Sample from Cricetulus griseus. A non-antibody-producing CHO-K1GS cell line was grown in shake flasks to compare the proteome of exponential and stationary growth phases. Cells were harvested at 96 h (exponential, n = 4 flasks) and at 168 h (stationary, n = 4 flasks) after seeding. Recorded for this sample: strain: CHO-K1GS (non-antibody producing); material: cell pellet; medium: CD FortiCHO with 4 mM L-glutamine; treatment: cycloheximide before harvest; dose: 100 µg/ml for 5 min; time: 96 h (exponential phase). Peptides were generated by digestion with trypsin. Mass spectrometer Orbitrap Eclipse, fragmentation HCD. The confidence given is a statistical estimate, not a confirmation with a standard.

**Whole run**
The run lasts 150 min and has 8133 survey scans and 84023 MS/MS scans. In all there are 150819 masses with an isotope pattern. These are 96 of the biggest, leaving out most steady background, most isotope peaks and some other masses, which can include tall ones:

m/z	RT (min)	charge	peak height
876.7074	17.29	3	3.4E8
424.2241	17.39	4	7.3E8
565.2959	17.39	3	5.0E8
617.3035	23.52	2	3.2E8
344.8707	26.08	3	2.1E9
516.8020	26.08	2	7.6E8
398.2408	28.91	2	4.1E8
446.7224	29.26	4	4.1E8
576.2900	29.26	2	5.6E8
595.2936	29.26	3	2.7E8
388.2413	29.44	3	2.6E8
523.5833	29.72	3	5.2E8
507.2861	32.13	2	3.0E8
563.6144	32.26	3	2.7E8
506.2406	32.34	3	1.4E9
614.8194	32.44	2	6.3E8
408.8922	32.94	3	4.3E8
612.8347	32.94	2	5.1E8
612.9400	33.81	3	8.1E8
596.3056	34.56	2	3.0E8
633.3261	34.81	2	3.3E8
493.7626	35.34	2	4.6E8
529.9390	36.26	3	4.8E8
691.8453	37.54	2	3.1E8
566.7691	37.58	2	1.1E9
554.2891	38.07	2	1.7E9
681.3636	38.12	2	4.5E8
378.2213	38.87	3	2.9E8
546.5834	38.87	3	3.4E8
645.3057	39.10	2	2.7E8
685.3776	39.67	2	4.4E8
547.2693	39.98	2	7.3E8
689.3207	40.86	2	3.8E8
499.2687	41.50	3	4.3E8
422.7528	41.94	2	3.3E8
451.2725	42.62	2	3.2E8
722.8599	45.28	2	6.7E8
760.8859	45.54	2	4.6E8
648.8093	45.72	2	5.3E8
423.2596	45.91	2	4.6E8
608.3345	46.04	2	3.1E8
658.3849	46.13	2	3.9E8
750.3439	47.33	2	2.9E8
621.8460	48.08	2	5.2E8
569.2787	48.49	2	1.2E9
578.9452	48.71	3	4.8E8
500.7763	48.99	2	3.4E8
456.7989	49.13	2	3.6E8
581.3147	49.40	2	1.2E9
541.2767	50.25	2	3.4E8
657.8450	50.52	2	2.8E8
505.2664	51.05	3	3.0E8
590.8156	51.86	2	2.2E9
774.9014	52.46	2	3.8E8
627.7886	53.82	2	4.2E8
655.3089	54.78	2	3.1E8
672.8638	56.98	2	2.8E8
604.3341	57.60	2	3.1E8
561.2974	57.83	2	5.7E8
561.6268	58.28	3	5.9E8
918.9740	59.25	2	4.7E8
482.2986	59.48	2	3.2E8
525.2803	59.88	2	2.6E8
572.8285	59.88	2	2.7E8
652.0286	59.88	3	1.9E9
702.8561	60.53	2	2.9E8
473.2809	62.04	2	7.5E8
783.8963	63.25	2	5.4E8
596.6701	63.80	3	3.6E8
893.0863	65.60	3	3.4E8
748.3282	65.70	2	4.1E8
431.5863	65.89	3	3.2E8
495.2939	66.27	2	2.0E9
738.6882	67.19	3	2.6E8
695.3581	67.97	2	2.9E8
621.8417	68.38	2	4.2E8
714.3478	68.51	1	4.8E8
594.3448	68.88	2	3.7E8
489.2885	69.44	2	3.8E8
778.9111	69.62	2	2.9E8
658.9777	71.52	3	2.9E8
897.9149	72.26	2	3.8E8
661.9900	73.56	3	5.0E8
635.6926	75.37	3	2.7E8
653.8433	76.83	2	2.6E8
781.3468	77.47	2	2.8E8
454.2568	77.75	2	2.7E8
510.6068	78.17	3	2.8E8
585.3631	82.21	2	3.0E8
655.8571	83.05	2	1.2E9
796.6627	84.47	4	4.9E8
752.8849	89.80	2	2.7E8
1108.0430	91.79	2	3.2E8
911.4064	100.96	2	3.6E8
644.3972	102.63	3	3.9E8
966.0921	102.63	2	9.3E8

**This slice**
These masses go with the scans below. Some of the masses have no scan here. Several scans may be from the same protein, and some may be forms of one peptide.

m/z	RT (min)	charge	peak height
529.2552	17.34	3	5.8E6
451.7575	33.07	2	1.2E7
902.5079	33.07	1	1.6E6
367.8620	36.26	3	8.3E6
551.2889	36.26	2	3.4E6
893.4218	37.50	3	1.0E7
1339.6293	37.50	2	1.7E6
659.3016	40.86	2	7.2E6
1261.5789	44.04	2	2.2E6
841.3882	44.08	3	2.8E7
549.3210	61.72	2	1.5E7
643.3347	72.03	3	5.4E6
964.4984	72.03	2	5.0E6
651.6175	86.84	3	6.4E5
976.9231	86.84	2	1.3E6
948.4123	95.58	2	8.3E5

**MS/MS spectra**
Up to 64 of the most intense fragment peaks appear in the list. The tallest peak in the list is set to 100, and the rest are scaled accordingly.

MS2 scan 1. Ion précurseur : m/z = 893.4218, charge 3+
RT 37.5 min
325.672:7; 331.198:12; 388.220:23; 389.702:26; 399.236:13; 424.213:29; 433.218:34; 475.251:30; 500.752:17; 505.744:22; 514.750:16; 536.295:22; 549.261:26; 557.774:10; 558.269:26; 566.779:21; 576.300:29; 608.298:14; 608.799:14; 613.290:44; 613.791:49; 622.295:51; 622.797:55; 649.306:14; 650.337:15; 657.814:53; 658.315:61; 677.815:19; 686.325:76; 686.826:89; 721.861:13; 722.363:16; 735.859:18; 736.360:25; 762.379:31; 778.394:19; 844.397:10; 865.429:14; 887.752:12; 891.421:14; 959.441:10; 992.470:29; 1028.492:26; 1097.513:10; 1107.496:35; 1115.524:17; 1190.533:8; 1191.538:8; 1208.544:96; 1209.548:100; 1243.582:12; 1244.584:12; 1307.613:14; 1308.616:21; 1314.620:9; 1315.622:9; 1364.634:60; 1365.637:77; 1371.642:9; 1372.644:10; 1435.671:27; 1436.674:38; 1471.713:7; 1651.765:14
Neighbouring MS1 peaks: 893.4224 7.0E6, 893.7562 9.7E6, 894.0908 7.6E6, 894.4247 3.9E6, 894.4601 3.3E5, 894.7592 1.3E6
Annotation: 325.672 is b5++, 331.198 is y3, 388.220 is y4, 389.702 is b6++, 399.236 is b3, 424.213 is b7-H2O++, 433.218 is b7++, 475.251 is y5, 505.744 is b8-H2O++, 514.750 is b8++, 536.295 is b4, 549.261 is b9-H2O++, 558.269 is b9++, 576.300 is y6, 613.290 is b10-H2O++, 613.791 is b10-H2O++ M+1, 622.295 is b10++, 622.797 is b10++ M+1, 649.306 is b11-NH3++, 650.337 is b5, 657.814 is b11++, 658.315 is b11++ M+1, 677.815 is b12-NH3++, 686.325 is b12++, 686.826 is b12++ M+1, 735.859 is b13++, 736.360 is b13++ M+1, 762.379 is y7, 778.394 is b6, 865.429 is b7, 887.752 is p-NH3+++, 891.421 is y8, 992.470 is y9, 1028.492 is b8, 1097.513 is b9-H2O, 1107.496 is y10, 1115.524 is b9, 1190.533 is y11-H2O, 1191.538 is y11-H2O M+1, 1208.544 is y11, 1209.548 is y11 M+1, 1243.582 is b10, 1244.584 is b10 M+1, 1307.613 is y12, 1308.616 is y12 M+1, 1314.620 is b11, 1315.622 is b11 M+1, 1364.634 is y13, 1365.637 is y13 M+1, 1371.642 is b12, 1372.644 is b12 M+1, 1435.671 is y14, 1436.674 is y14 M+1
Candidates:
- RIEHNQSYSQAGVTDTEWTSGPSK - 99%
Protein: Lamina-associated polypeptide 2, isoforms beta/delta/epsilon/gamma (H671_1g3499, A0A061ILB0)

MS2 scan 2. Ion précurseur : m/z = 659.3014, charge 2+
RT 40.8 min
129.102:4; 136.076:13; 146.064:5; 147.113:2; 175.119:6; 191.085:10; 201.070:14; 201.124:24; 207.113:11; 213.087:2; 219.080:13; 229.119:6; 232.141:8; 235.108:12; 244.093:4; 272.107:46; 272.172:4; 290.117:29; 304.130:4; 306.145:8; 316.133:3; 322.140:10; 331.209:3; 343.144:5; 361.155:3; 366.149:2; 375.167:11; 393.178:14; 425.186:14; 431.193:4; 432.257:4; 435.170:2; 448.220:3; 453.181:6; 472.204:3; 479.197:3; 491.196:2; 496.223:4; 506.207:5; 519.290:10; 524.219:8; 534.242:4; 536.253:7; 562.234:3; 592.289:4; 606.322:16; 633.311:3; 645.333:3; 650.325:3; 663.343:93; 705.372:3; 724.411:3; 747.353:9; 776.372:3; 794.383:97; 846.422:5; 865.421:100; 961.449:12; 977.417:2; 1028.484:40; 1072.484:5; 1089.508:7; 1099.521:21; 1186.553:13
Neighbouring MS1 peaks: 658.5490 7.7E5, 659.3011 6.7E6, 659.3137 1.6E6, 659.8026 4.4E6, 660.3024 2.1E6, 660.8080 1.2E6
Annotation: 136.076 is imm Y, 175.119 is y1, 191.085 is a2, 201.070 is b2-H2O, 201.124 is int TV, 207.113 is int AY-CO, 219.080 is b2, 232.141 is y2, 235.108 is int AY, 272.107 is b3-H2O, 290.117 is b3, 304.130 is int SAY-H2O, 306.145 is int AYA, 322.140 is int SAY, 331.209 is y3, 366.149 is int YAM, 393.178 is int SAYA, 425.186 is a4, 432.257 is y4, 435.170 is b4-H2O, 453.181 is b4, 496.223 is a5, 506.207 is b5-H2O, 519.290 is y5, 524.219 is b5, 606.322 is y6, 645.333 is y7-H2O, 663.343 is y7, 776.372 is y8-H2O, 794.383 is y8, 865.421 is y9, 1028.484 is y10, 1099.521 is y11, 1186.553 is y12
Candidates:
- MSAYAMGSSTVGR - 99%
Protein: Lamina-associated polypeptide 2, isoforms beta/delta/epsilon/gamma (H671_1g3499, A0A061ILB0)
Likely also present: DIQDVNVEEEK (2+), giving 147.113 is y1, 229.119 is b2, 472.204 is b4, 534.242 is y4, 633.311 is y5, 747.353 is y6, 846.422 is y7, 961.449 is y8, 1089.508 is y9

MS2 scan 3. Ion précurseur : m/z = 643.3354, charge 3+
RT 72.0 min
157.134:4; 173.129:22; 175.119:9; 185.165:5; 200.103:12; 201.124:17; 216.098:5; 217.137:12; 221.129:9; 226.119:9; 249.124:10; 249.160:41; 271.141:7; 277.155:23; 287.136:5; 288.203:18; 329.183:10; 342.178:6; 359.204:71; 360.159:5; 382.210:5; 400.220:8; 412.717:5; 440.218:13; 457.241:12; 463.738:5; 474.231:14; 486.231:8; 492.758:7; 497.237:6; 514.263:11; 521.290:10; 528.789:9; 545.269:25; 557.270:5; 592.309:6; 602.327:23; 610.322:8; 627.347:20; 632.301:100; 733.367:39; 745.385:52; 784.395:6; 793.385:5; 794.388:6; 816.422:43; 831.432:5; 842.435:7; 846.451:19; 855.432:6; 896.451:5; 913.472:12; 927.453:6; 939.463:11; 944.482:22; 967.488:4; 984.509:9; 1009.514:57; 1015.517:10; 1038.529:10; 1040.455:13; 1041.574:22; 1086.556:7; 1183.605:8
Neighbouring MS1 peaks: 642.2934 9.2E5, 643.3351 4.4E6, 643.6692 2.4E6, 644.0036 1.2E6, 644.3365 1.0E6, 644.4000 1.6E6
Annotation: 173.129 is a2, 175.119 is y1, 200.103 is int QA, 201.124 is b2, 216.098 is int SQ, 271.141 is int QAA, 287.136 is int SQA, 329.183 is b3, 342.178 is y3-NH3, 359.204 is y3, 382.210 is b4-H2O, 400.220 is b4, 463.738 is y9-H2O++, 474.231 is y4, 497.237 is b5-NH3, 514.263 is b5, 545.269 is y5, 610.322 is b6-NH3, 627.347 is b6, 632.301 is y6, 745.385 is y7, 816.422 is y8, 842.435 is b8, 855.432 is y17-H2O++, 896.451 is b9-NH3, 913.472 is b9, 927.453 is y9-NH3, 944.482 is y9, 967.488 is b10-NH3, 984.509 is b10, 1015.517 is y10, 1086.556 is y11, 1183.605 is b12
Candidates:
- SLQANISQAAQAISADPSR - 99%
Protein: Lamina-associated polypeptide 2, isoforms beta/delta/epsilon/gamma (H671_1g3499, A0A061ILB0)

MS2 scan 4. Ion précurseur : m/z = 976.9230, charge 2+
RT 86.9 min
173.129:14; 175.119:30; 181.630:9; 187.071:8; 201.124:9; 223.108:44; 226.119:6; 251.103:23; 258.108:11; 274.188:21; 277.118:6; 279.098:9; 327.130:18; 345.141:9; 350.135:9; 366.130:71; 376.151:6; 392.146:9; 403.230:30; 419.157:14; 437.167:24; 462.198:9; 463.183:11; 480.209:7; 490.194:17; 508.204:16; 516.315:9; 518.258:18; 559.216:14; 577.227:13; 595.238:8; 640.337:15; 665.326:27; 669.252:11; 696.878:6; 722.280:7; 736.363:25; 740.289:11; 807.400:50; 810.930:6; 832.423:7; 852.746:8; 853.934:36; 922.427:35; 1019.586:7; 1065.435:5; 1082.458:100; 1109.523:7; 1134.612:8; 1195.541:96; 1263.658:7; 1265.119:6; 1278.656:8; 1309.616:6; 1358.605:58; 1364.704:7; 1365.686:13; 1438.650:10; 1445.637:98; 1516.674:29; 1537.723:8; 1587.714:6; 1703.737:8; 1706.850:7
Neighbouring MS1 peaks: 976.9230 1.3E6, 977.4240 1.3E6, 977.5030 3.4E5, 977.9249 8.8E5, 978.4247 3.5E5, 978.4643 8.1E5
Annotation: 175.119 is y1, 187.071 is int DA, 223.108 is a2, 251.103 is b2, 258.108 is int DAA, 274.188 is y2, 279.098 is int YD, 345.141 is int DAAS, 350.135 is int YDA, 366.130 is b3, 392.146 is int FDE, 403.230 is y3, 419.157 is b4-H2O, 437.167 is b4, 463.183 is int AFDE, 480.209 is a5, 490.194 is b5-H2O, 508.204 is b5, 518.258 is y4, 577.227 is b6-H2O, 595.238 is b6, 665.326 is y5, 736.363 is y6, 740.289 is b7-H2O, 807.400 is y7, 922.427 is y8, 1065.435 is y9-NH3, 1082.458 is y9, 1195.541 is y10, 1358.605 is y11, 1445.637 is y12, 1516.674 is y13, 1587.714 is y14
Candidates:
- SYDAASYLC(cam)DAAFDEVR - 99%
Protein: Lamina-associated polypeptide 2, isoforms beta/delta/epsilon/gamma (H671_1g3499, A0A061ILB0)

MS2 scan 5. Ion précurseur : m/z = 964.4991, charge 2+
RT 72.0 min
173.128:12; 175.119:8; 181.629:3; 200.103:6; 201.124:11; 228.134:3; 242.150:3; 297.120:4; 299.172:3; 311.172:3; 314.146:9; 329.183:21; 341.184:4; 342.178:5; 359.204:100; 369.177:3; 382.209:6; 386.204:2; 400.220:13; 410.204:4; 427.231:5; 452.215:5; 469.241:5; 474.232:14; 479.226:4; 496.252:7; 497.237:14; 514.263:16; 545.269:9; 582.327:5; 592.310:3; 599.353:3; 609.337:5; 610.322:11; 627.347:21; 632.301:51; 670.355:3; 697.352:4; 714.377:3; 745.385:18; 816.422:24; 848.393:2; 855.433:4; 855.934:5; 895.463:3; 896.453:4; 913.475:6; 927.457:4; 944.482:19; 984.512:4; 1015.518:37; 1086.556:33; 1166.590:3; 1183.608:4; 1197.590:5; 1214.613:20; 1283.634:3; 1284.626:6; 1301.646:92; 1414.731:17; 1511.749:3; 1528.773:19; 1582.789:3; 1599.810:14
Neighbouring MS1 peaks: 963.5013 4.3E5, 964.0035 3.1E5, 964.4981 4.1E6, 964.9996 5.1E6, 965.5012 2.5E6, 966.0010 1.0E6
The same neutral mass as scan 3, in a different charge state and at about the same time. Shared peaks include scan 3's y4, y5, y6, y7, y8, y9, y10 and y11.
Annotation: 173.128 is a2, 175.119 is y1, 200.103 is int QA, 201.124 is b2, 228.134 is int NI, 242.150 is int LQ, 299.172 is int ANI, 311.172 is b3-H2O, 314.146 is int QAN, 329.183 is b3, 342.178 is y3-NH3, 359.204 is y3, 382.209 is b4-H2O, 386.204 is int ANIS, 400.220 is b4, 427.231 is int LQAN, 474.232 is y4, 496.252 is b5-H2O, 497.237 is b5-NH3, 514.263 is b5, 545.269 is y5, 599.353 is a6, 609.337 is b6-H2O, 610.322 is b6-NH3, 627.347 is b6, 632.301 is y6, 697.352 is b7-NH3, 714.377 is b7, 745.385 is y7, 816.422 is y8, 855.433 is y17-H2O++, 855.934 is y17-H2O++ M+1, 895.463 is b9-H2O, 896.453 is b9-NH3, 913.475 is b9, 927.457 is y9-NH3, 944.482 is y9, 984.512 is b10, 1015.518 is y10, 1086.556 is y11, 1166.590 is b12-NH3, 1183.608 is b12, 1197.590 is y12-NH3, 1214.613 is y12, 1283.634 is y13-H2O, 1284.626 is y13-NH3, 1301.646 is y13, 1414.731 is y14, 1511.749 is y15-NH3, 1528.773 is y15, 1582.789 is y16-NH3, 1599.810 is y16
Candidates:
- SLQANISQAAQAISADPSR - 99%
Protein: Lamina-associated polypeptide 2, isoforms beta/delta/epsilon/gamma (H671_1g3499, A0A061ILB0)

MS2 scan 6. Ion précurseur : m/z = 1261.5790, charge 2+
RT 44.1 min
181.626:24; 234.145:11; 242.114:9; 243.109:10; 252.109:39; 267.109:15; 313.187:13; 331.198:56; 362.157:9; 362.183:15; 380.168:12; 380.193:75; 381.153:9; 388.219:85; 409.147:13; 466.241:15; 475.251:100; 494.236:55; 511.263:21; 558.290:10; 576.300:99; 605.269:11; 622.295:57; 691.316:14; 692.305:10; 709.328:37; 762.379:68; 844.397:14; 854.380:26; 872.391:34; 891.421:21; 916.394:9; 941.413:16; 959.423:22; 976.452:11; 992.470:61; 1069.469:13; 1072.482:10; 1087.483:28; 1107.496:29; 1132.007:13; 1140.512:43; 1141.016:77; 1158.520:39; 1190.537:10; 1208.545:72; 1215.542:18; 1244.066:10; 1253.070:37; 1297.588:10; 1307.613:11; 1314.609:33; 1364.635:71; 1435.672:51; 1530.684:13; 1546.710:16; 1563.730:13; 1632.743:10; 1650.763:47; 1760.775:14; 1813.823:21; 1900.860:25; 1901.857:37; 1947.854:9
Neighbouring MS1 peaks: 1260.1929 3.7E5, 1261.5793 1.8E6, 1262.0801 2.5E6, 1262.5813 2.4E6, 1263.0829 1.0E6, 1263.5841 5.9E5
Against scan 1, this peptide measures about 156.10 Da lighter. The peaks in common include that scan's y7, y8, y9, y10, y11, y12, y13 and y14. Moved by the same mass: that scan's b4 to 380.193 (b3 here), b5 to 494.236 (b4 here), b6 to 622.295 (b5 here), b7 to 709.328 (b6 here), b8 to 872.391 (b7 here).
Annotation: 234.145 is y2, 242.114 is int SGP, 243.109 is int NQ, 252.109 is int HN, 267.109 is int EH, 313.187 is y3-H2O, 331.198 is y3, 362.183 is b3-H2O, 380.168 is int HNQ, 380.193 is b3, 381.153 is int EHN, 388.219 is y4, 466.241 is a4, 475.251 is y5, 494.236 is b4, 558.290 is y6-H2O, 576.300 is y6, 605.269 is b5-NH3, 622.295 is b5, 691.316 is b6-H2O, 692.305 is b6-NH3, 709.328 is b6, 762.379 is y7, 844.397 is a7, 854.380 is b7-H2O, 872.391 is b7, 891.421 is y8, 941.413 is b8-H2O, 959.423 is b8, 992.470 is y9, 1069.469 is b9-H2O, 1087.483 is b9, 1107.496 is y10, 1132.007 is y21-NH3++, 1140.512 is y21++, 1141.016 is y21++ M+1, 1158.520 is b10, 1190.537 is y11-H2O, 1208.545 is y11, 1215.542 is b11, 1253.070 is p-NH3++, 1297.588 is b12-NH3, 1307.613 is y12, 1314.609 is b12, 1364.635 is y13, 1435.672 is y14, 1530.684 is b14, 1546.710 is y15-NH3, 1563.730 is y15, 1632.743 is y16-H2O, 1650.763 is y16, 1760.775 is b16, 1813.823 is y17, 1900.860 is y18, 1901.857 is y18 M+1
Candidates:
- IEHNQSYSQAGVTDTEWTSGPSK - 99%
Protein: Lamina-associated polypeptide 2, isoforms beta/delta/epsilon/gamma (H671_1g3499, A0A061ILB0)

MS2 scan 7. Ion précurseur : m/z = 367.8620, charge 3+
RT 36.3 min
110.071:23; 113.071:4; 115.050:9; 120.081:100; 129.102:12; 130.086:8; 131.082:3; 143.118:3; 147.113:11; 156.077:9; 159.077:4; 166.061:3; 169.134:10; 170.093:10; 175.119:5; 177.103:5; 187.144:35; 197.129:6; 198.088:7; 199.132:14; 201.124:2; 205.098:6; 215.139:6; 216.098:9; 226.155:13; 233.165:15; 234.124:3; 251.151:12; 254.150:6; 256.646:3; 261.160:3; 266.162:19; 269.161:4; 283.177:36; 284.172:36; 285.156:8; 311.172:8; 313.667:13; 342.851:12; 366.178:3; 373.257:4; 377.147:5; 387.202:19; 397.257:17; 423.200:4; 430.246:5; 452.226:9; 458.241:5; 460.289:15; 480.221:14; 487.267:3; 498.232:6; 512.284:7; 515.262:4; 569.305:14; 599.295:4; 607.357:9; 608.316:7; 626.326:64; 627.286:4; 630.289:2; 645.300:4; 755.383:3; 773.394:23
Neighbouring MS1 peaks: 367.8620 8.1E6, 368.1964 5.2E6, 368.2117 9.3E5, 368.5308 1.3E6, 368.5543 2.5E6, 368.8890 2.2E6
Annotation: 110.071 is imm H, 115.050 is b2, 120.081 is imm F, 129.102 is y1-H2O, 130.086 is y1-NH3, 131.082 is int GT-CO, 147.113 is y1, 159.077 is int GT, 177.103 is int FG-CO, 187.144 is int TL-CO, 197.129 is int TL-H2O, 198.088 is b3-H2O, 199.132 is y3++, 205.098 is int FG, 215.139 is int TL, 216.098 is b3, 233.165 is int LF-CO, 251.151 is int IH, 256.646 is y4++, 261.160 is int LF, 266.162 is y2-H2O, 284.172 is y2, 285.156 is y5++, 311.172 is b4-H2O, 313.667 is y6++, 366.178 is int DIH, 377.147 is int FGGD, 387.202 is y7++, 397.257 is y3, 423.200 is int GDIH, 458.241 is b5-H2O, 512.284 is y4, 515.262 is b6-H2O, 569.305 is y5, 608.316 is y6-H2O, 626.326 is y6, 755.383 is y7-H2O, 773.394 is y7
Candidates:
- GGTLFGGDIHK - 99%
Protein: Lamina-associated polypeptide 2, isoforms beta/delta/epsilon/gamma (H671_1g3499, A0A061ILB0)

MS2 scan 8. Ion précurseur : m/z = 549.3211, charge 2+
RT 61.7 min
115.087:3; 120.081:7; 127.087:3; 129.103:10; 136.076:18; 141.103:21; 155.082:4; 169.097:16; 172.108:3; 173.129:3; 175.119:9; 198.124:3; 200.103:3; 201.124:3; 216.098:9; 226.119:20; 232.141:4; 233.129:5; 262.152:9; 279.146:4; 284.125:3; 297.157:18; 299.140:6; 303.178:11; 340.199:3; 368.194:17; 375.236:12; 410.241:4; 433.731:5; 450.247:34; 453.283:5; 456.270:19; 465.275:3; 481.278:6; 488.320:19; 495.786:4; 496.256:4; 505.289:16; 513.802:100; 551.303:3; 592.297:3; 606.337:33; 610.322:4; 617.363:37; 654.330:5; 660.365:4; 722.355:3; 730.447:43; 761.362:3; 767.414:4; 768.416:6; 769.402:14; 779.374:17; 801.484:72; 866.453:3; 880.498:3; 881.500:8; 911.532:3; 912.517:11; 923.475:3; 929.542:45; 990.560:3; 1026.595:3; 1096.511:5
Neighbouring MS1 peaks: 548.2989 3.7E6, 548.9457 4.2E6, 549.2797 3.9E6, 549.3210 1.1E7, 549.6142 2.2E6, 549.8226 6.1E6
Annotation: 141.103 is a2, 169.097 is b2, 172.108 is int QA-CO, 173.129 is int LS-CO, 175.119 is y1, 198.124 is int PQ-CO, 200.103 is int QA, 201.124 is int LS, 226.119 is int PQ, 262.152 is y2, 279.146 is b3-H2O, 297.157 is b3, 340.199 is a4, 368.194 is b4, 375.236 is y3, 410.241 is int PQAL, 453.283 is a5, 456.270 is y8-H2O++, 465.275 is y8++, 481.278 is b5, 488.320 is y4, 505.289 is y9-NH3++, 513.802 is y9++, 610.322 is b6, 617.363 is y5, 730.447 is y6, 801.484 is y7, 911.532 is y8-H2O, 912.517 is y8-NH3, 929.542 is y8, 1026.595 is y9
Candidates:
- APQALEILSR - 99%
Protein: Lamina-associated polypeptide 2, isoforms beta/delta/epsilon/gamma (H671_1g3499, A0A061ILB0)
Likely also present: KFYGPEGPYGVFAGR (3+), giving 232.141 is y2, 303.178 is y3, 450.247 is y4, 496.256 is b4, 606.337 is y6, 722.355 is b6, 769.402 is y7, 779.374 is b7, 866.453 is y8, 923.475 is y9, 1096.511 is b10

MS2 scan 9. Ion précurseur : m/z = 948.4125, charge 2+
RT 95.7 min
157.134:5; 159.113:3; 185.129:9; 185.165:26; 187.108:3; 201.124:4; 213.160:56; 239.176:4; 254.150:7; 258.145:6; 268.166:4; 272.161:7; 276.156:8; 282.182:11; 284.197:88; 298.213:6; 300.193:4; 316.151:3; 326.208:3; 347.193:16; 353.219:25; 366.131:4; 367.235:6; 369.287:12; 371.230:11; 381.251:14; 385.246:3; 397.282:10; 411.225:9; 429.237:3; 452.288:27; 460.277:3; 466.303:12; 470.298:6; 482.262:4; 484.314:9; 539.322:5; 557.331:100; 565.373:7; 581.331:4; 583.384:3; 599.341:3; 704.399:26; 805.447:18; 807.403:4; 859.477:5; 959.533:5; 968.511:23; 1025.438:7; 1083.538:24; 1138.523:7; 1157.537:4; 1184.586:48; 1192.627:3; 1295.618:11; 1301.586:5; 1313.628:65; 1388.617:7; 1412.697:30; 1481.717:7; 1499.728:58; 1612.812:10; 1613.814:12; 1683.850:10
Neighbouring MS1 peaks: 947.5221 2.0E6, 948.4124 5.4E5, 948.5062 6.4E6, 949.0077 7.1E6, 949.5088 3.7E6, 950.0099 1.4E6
Compared with scan 4, the neutral mass is about 57.02 Da lighter. Recurring here: that scan's b3 and y7. Moved by the same mass: scan 4's y9 to 1025.438, y10 to 1138.523, y11 to 1301.586, y12 to 1388.617.
Annotation: 366.131 is b3, 807.403 is y7, 1025.438 is y9, 1138.523 is y10, 1301.586 is y11, 1388.617 is y12
Candidates:
- SYDAASYLCDAAFDEVR - 65%
Protein: Lamina-associated polypeptide 2, isoforms beta/delta/epsilon/gamma (H671_1g3499, A0A061ILB0), if the peptide is right

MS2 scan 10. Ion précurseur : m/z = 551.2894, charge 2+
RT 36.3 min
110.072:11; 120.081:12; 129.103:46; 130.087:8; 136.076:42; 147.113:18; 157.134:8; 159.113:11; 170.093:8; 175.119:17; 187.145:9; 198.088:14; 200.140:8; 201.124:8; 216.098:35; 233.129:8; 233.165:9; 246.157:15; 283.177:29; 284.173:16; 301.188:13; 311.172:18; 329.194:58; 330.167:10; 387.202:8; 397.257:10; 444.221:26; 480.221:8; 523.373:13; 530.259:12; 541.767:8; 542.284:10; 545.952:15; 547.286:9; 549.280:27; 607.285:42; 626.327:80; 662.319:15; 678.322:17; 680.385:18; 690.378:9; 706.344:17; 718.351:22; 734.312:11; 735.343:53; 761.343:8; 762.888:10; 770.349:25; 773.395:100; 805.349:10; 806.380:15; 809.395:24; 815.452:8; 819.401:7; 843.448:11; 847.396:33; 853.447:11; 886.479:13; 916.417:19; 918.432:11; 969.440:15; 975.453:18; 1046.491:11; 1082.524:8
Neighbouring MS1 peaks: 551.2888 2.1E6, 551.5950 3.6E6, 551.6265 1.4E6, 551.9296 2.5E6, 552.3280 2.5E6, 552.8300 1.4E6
Same neutral mass as scan 7, in a different charge state and at about the same time. Shared peaks include scan 7's b3, y1, y2, y3, y6, y7 and y7++.
Annotation: 110.072 is imm H, 120.081 is imm F, 129.103 is y1-H2O, 130.087 is y1-NH3, 147.113 is y1, 198.088 is b3-H2O, 216.098 is b3, 284.173 is y2, 311.172 is b4-H2O, 387.202 is y7++, 397.257 is y3, 542.284 is p-H2O++, 626.327 is y6, 773.395 is y7, 886.479 is y8
Candidates:
- GGTLFGGDIHK - 99%
Protein: Lamina-associated polypeptide 2, isoforms beta/delta/epsilon/gamma (H671_1g3499, A0A061ILB0)
Likely also present: IFRDGEEAGAYDGPR (3+), giving 175.119 is y1, 329.194 is y3, 444.221 is y4, 607.285 is y5, 678.322 is y6, 718.351 is b6, 735.343 is y7, 806.380 is y8, 847.396 is b7, 918.432 is b8, 975.453 is b9, 1046.491 is b10

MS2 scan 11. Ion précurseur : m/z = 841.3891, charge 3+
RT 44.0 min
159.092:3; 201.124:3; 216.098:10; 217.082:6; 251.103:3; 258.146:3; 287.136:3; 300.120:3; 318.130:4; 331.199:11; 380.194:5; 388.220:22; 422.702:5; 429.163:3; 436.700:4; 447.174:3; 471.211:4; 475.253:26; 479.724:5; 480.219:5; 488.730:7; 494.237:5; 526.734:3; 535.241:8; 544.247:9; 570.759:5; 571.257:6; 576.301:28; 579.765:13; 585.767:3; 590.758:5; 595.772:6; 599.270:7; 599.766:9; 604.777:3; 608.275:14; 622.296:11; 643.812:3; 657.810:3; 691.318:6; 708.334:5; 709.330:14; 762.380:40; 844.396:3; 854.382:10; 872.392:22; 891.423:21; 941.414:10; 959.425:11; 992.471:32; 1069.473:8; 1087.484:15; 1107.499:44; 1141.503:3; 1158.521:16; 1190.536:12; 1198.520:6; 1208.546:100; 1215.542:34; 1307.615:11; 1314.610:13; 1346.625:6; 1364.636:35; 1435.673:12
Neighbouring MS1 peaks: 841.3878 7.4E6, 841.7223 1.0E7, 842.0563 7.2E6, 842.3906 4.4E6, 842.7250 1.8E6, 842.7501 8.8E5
The same neutral mass as scan 6, at another charge and at about the same time. Recurring here: scan 6's y7, y8, y9, y10, y11, y12, y13 and y14.
Annotation: 159.092 is imm W, 201.124 is int VT, 216.098 is int QS, 217.082 is int TD, 251.103 is int SY, 258.146 is int GVT, 287.136 is int SQA, 300.120 is int TDT-H2O, 318.130 is int TDT, 331.199 is y3, 380.194 is b3, 388.220 is y4, 436.700 is b7++, 447.174 is int TDTE, 471.211 is b8-H2O++, 475.253 is y5, 480.219 is b8++, 494.237 is b4, 535.241 is b9-H2O++, 544.247 is b9++, 570.759 is b10-H2O++, 571.257 is b10-H2O++ M+1, 576.301 is y6, 579.765 is b10++, 595.772 is y11-H2O++, 599.270 is b11-H2O++, 599.766 is b11-NH3++, 604.777 is y11++, 608.275 is b11++, 622.296 is b5, 657.810 is b12++, 691.318 is b6-H2O, 708.334 is b13++, 709.330 is b6, 762.380 is y7, 844.396 is a7, 854.382 is b7-H2O, 872.392 is b7, 891.423 is y8, 941.414 is b8-H2O, 959.425 is b8, 992.471 is y9, 1069.473 is b9-H2O, 1087.484 is b9, 1107.499 is y10, 1141.503 is b10-NH3, 1158.521 is b10, 1190.536 is y11-H2O, 1198.520 is b11-NH3, 1208.546 is y11, 1215.542 is b11, 1307.615 is y12, 1314.610 is b12, 1346.625 is y13-H2O, 1364.636 is y13, 1435.673 is y14
Candidates:
- IEHNQSYSQAGVTDTEWTSGPSK - 99%
Protein: Lamina-associated polypeptide 2, isoforms beta/delta/epsilon/gamma (H671_1g3499, A0A061ILB0)

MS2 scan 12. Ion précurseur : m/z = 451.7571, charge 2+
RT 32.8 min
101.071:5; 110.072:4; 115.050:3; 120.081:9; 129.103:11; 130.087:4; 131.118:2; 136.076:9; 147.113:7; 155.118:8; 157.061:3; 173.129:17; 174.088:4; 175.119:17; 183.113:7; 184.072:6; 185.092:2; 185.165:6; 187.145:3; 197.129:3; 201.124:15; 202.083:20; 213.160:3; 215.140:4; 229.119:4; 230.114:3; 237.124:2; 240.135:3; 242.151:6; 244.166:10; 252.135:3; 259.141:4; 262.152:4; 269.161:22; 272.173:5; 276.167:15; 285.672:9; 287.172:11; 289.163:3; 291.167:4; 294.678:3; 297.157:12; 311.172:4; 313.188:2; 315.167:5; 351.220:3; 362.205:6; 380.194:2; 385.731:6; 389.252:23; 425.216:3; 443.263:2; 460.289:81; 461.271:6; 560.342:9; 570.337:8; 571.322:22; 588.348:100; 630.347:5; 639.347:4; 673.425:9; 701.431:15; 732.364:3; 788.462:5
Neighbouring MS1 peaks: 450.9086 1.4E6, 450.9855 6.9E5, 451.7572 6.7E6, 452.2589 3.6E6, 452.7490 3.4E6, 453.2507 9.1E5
Annotation: 101.071 is imm Q, 115.050 is b2, 173.129 is int SL-CO, 174.088 is a3, 175.119 is y1, 183.113 is int SL-H2O, 184.072 is b3-H2O, 187.145 is int LT-CO, 197.129 is int LT-H2O, 201.124 is int SL, 202.083 is b3, 215.140 is int LT, 242.151 is int LQ, 259.141 is y2-NH3, 276.167 is y2, 285.672 is y5-H2O++, 287.172 is a4, 294.678 is y5++, 297.157 is b4-H2O, 313.188 is int LQA, 315.167 is b4, 351.220 is y6++, 385.731 is y7-H2O++, 389.252 is y3, 425.216 is b5-H2O, 443.263 is y4-NH3, 460.289 is y4, 570.337 is y5-H2O, 571.322 is y5-NH3, 588.348 is y5, 701.431 is y6, 788.462 is y7
Candidates:
- GGSLQALTR - 99%
Protein: Lamina-associated polypeptide 2, isoforms beta/delta/epsilon/gamma (H671_1g3499, A0A061ILB0)

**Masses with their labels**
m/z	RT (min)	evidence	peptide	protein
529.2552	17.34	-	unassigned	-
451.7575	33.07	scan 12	GGSLQALTR	Lamina-associated polypeptide 2, isoforms beta/delta/epsilon/gamma (A0A061ILB0)
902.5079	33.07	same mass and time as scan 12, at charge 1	GGSLQALTR	Lamina-associated polypeptide 2, isoforms beta/delta/epsilon/gamma (A0A061ILB0)
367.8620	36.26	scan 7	GGTLFGGDIHK	Lamina-associated polypeptide 2, isoforms beta/delta/epsilon/gamma (A0A061ILB0)
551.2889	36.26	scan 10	GGTLFGGDIHK	Lamina-associated polypeptide 2, isoforms beta/delta/epsilon/gamma (A0A061ILB0)
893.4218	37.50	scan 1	RIEHNQSYSQAGVTDTEWTSGPSK	Lamina-associated polypeptide 2, isoforms beta/delta/epsilon/gamma (A0A061ILB0)
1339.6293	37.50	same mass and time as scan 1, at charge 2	RIEHNQSYSQAGVTDTEWTSGPSK	Lamina-associated polypeptide 2, isoforms beta/delta/epsilon/gamma (A0A061ILB0)
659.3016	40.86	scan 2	MSAYAMGSSTVGR	Lamina-associated polypeptide 2, isoforms beta/delta/epsilon/gamma (A0A061ILB0)
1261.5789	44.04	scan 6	IEHNQSYSQAGVTDTEWTSGPSK	Lamina-associated polypeptide 2, isoforms beta/delta/epsilon/gamma (A0A061ILB0)
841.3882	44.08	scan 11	IEHNQSYSQAGVTDTEWTSGPSK	Lamina-associated polypeptide 2, isoforms beta/delta/epsilon/gamma (A0A061ILB0)
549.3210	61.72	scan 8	APQALEILSR	Lamina-associated polypeptide 2, isoforms beta/delta/epsilon/gamma (A0A061ILB0)
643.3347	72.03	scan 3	SLQANISQAAQAISADPSR	Lamina-associated polypeptide 2, isoforms beta/delta/epsilon/gamma (A0A061ILB0)
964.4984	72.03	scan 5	SLQANISQAAQAISADPSR	Lamina-associated polypeptide 2, isoforms beta/delta/epsilon/gamma (A0A061ILB0)
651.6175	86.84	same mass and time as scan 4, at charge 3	SYDAASYLC(cam)DAAFDEVR	Lamina-associated polypeptide 2, isoforms beta/delta/epsilon/gamma (A0A061ILB0)
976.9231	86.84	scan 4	SYDAASYLC(cam)DAAFDEVR	Lamina-associated polypeptide 2, isoforms beta/delta/epsilon/gamma (A0A061ILB0)
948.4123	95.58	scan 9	SYDAASYLCDAAFDEVR (uncertain)	Lamina-associated polypeptide 2, isoforms beta/delta/epsilon/gamma (A0A061ILB0), if the peptide is right

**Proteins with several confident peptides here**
- Scans 1, 2, 3, 4, 5, 6, 7, 8, 10, 11 and 12: 8 peptides of Lamina-associated polypeptide 2, isoforms beta/delta/epsilon/gamma (H671_1g3499, A0A061ILB0). These scans cover residues 590-648, 673-683 and 728-760 of its 965 residues. Scan 9 may belong here too.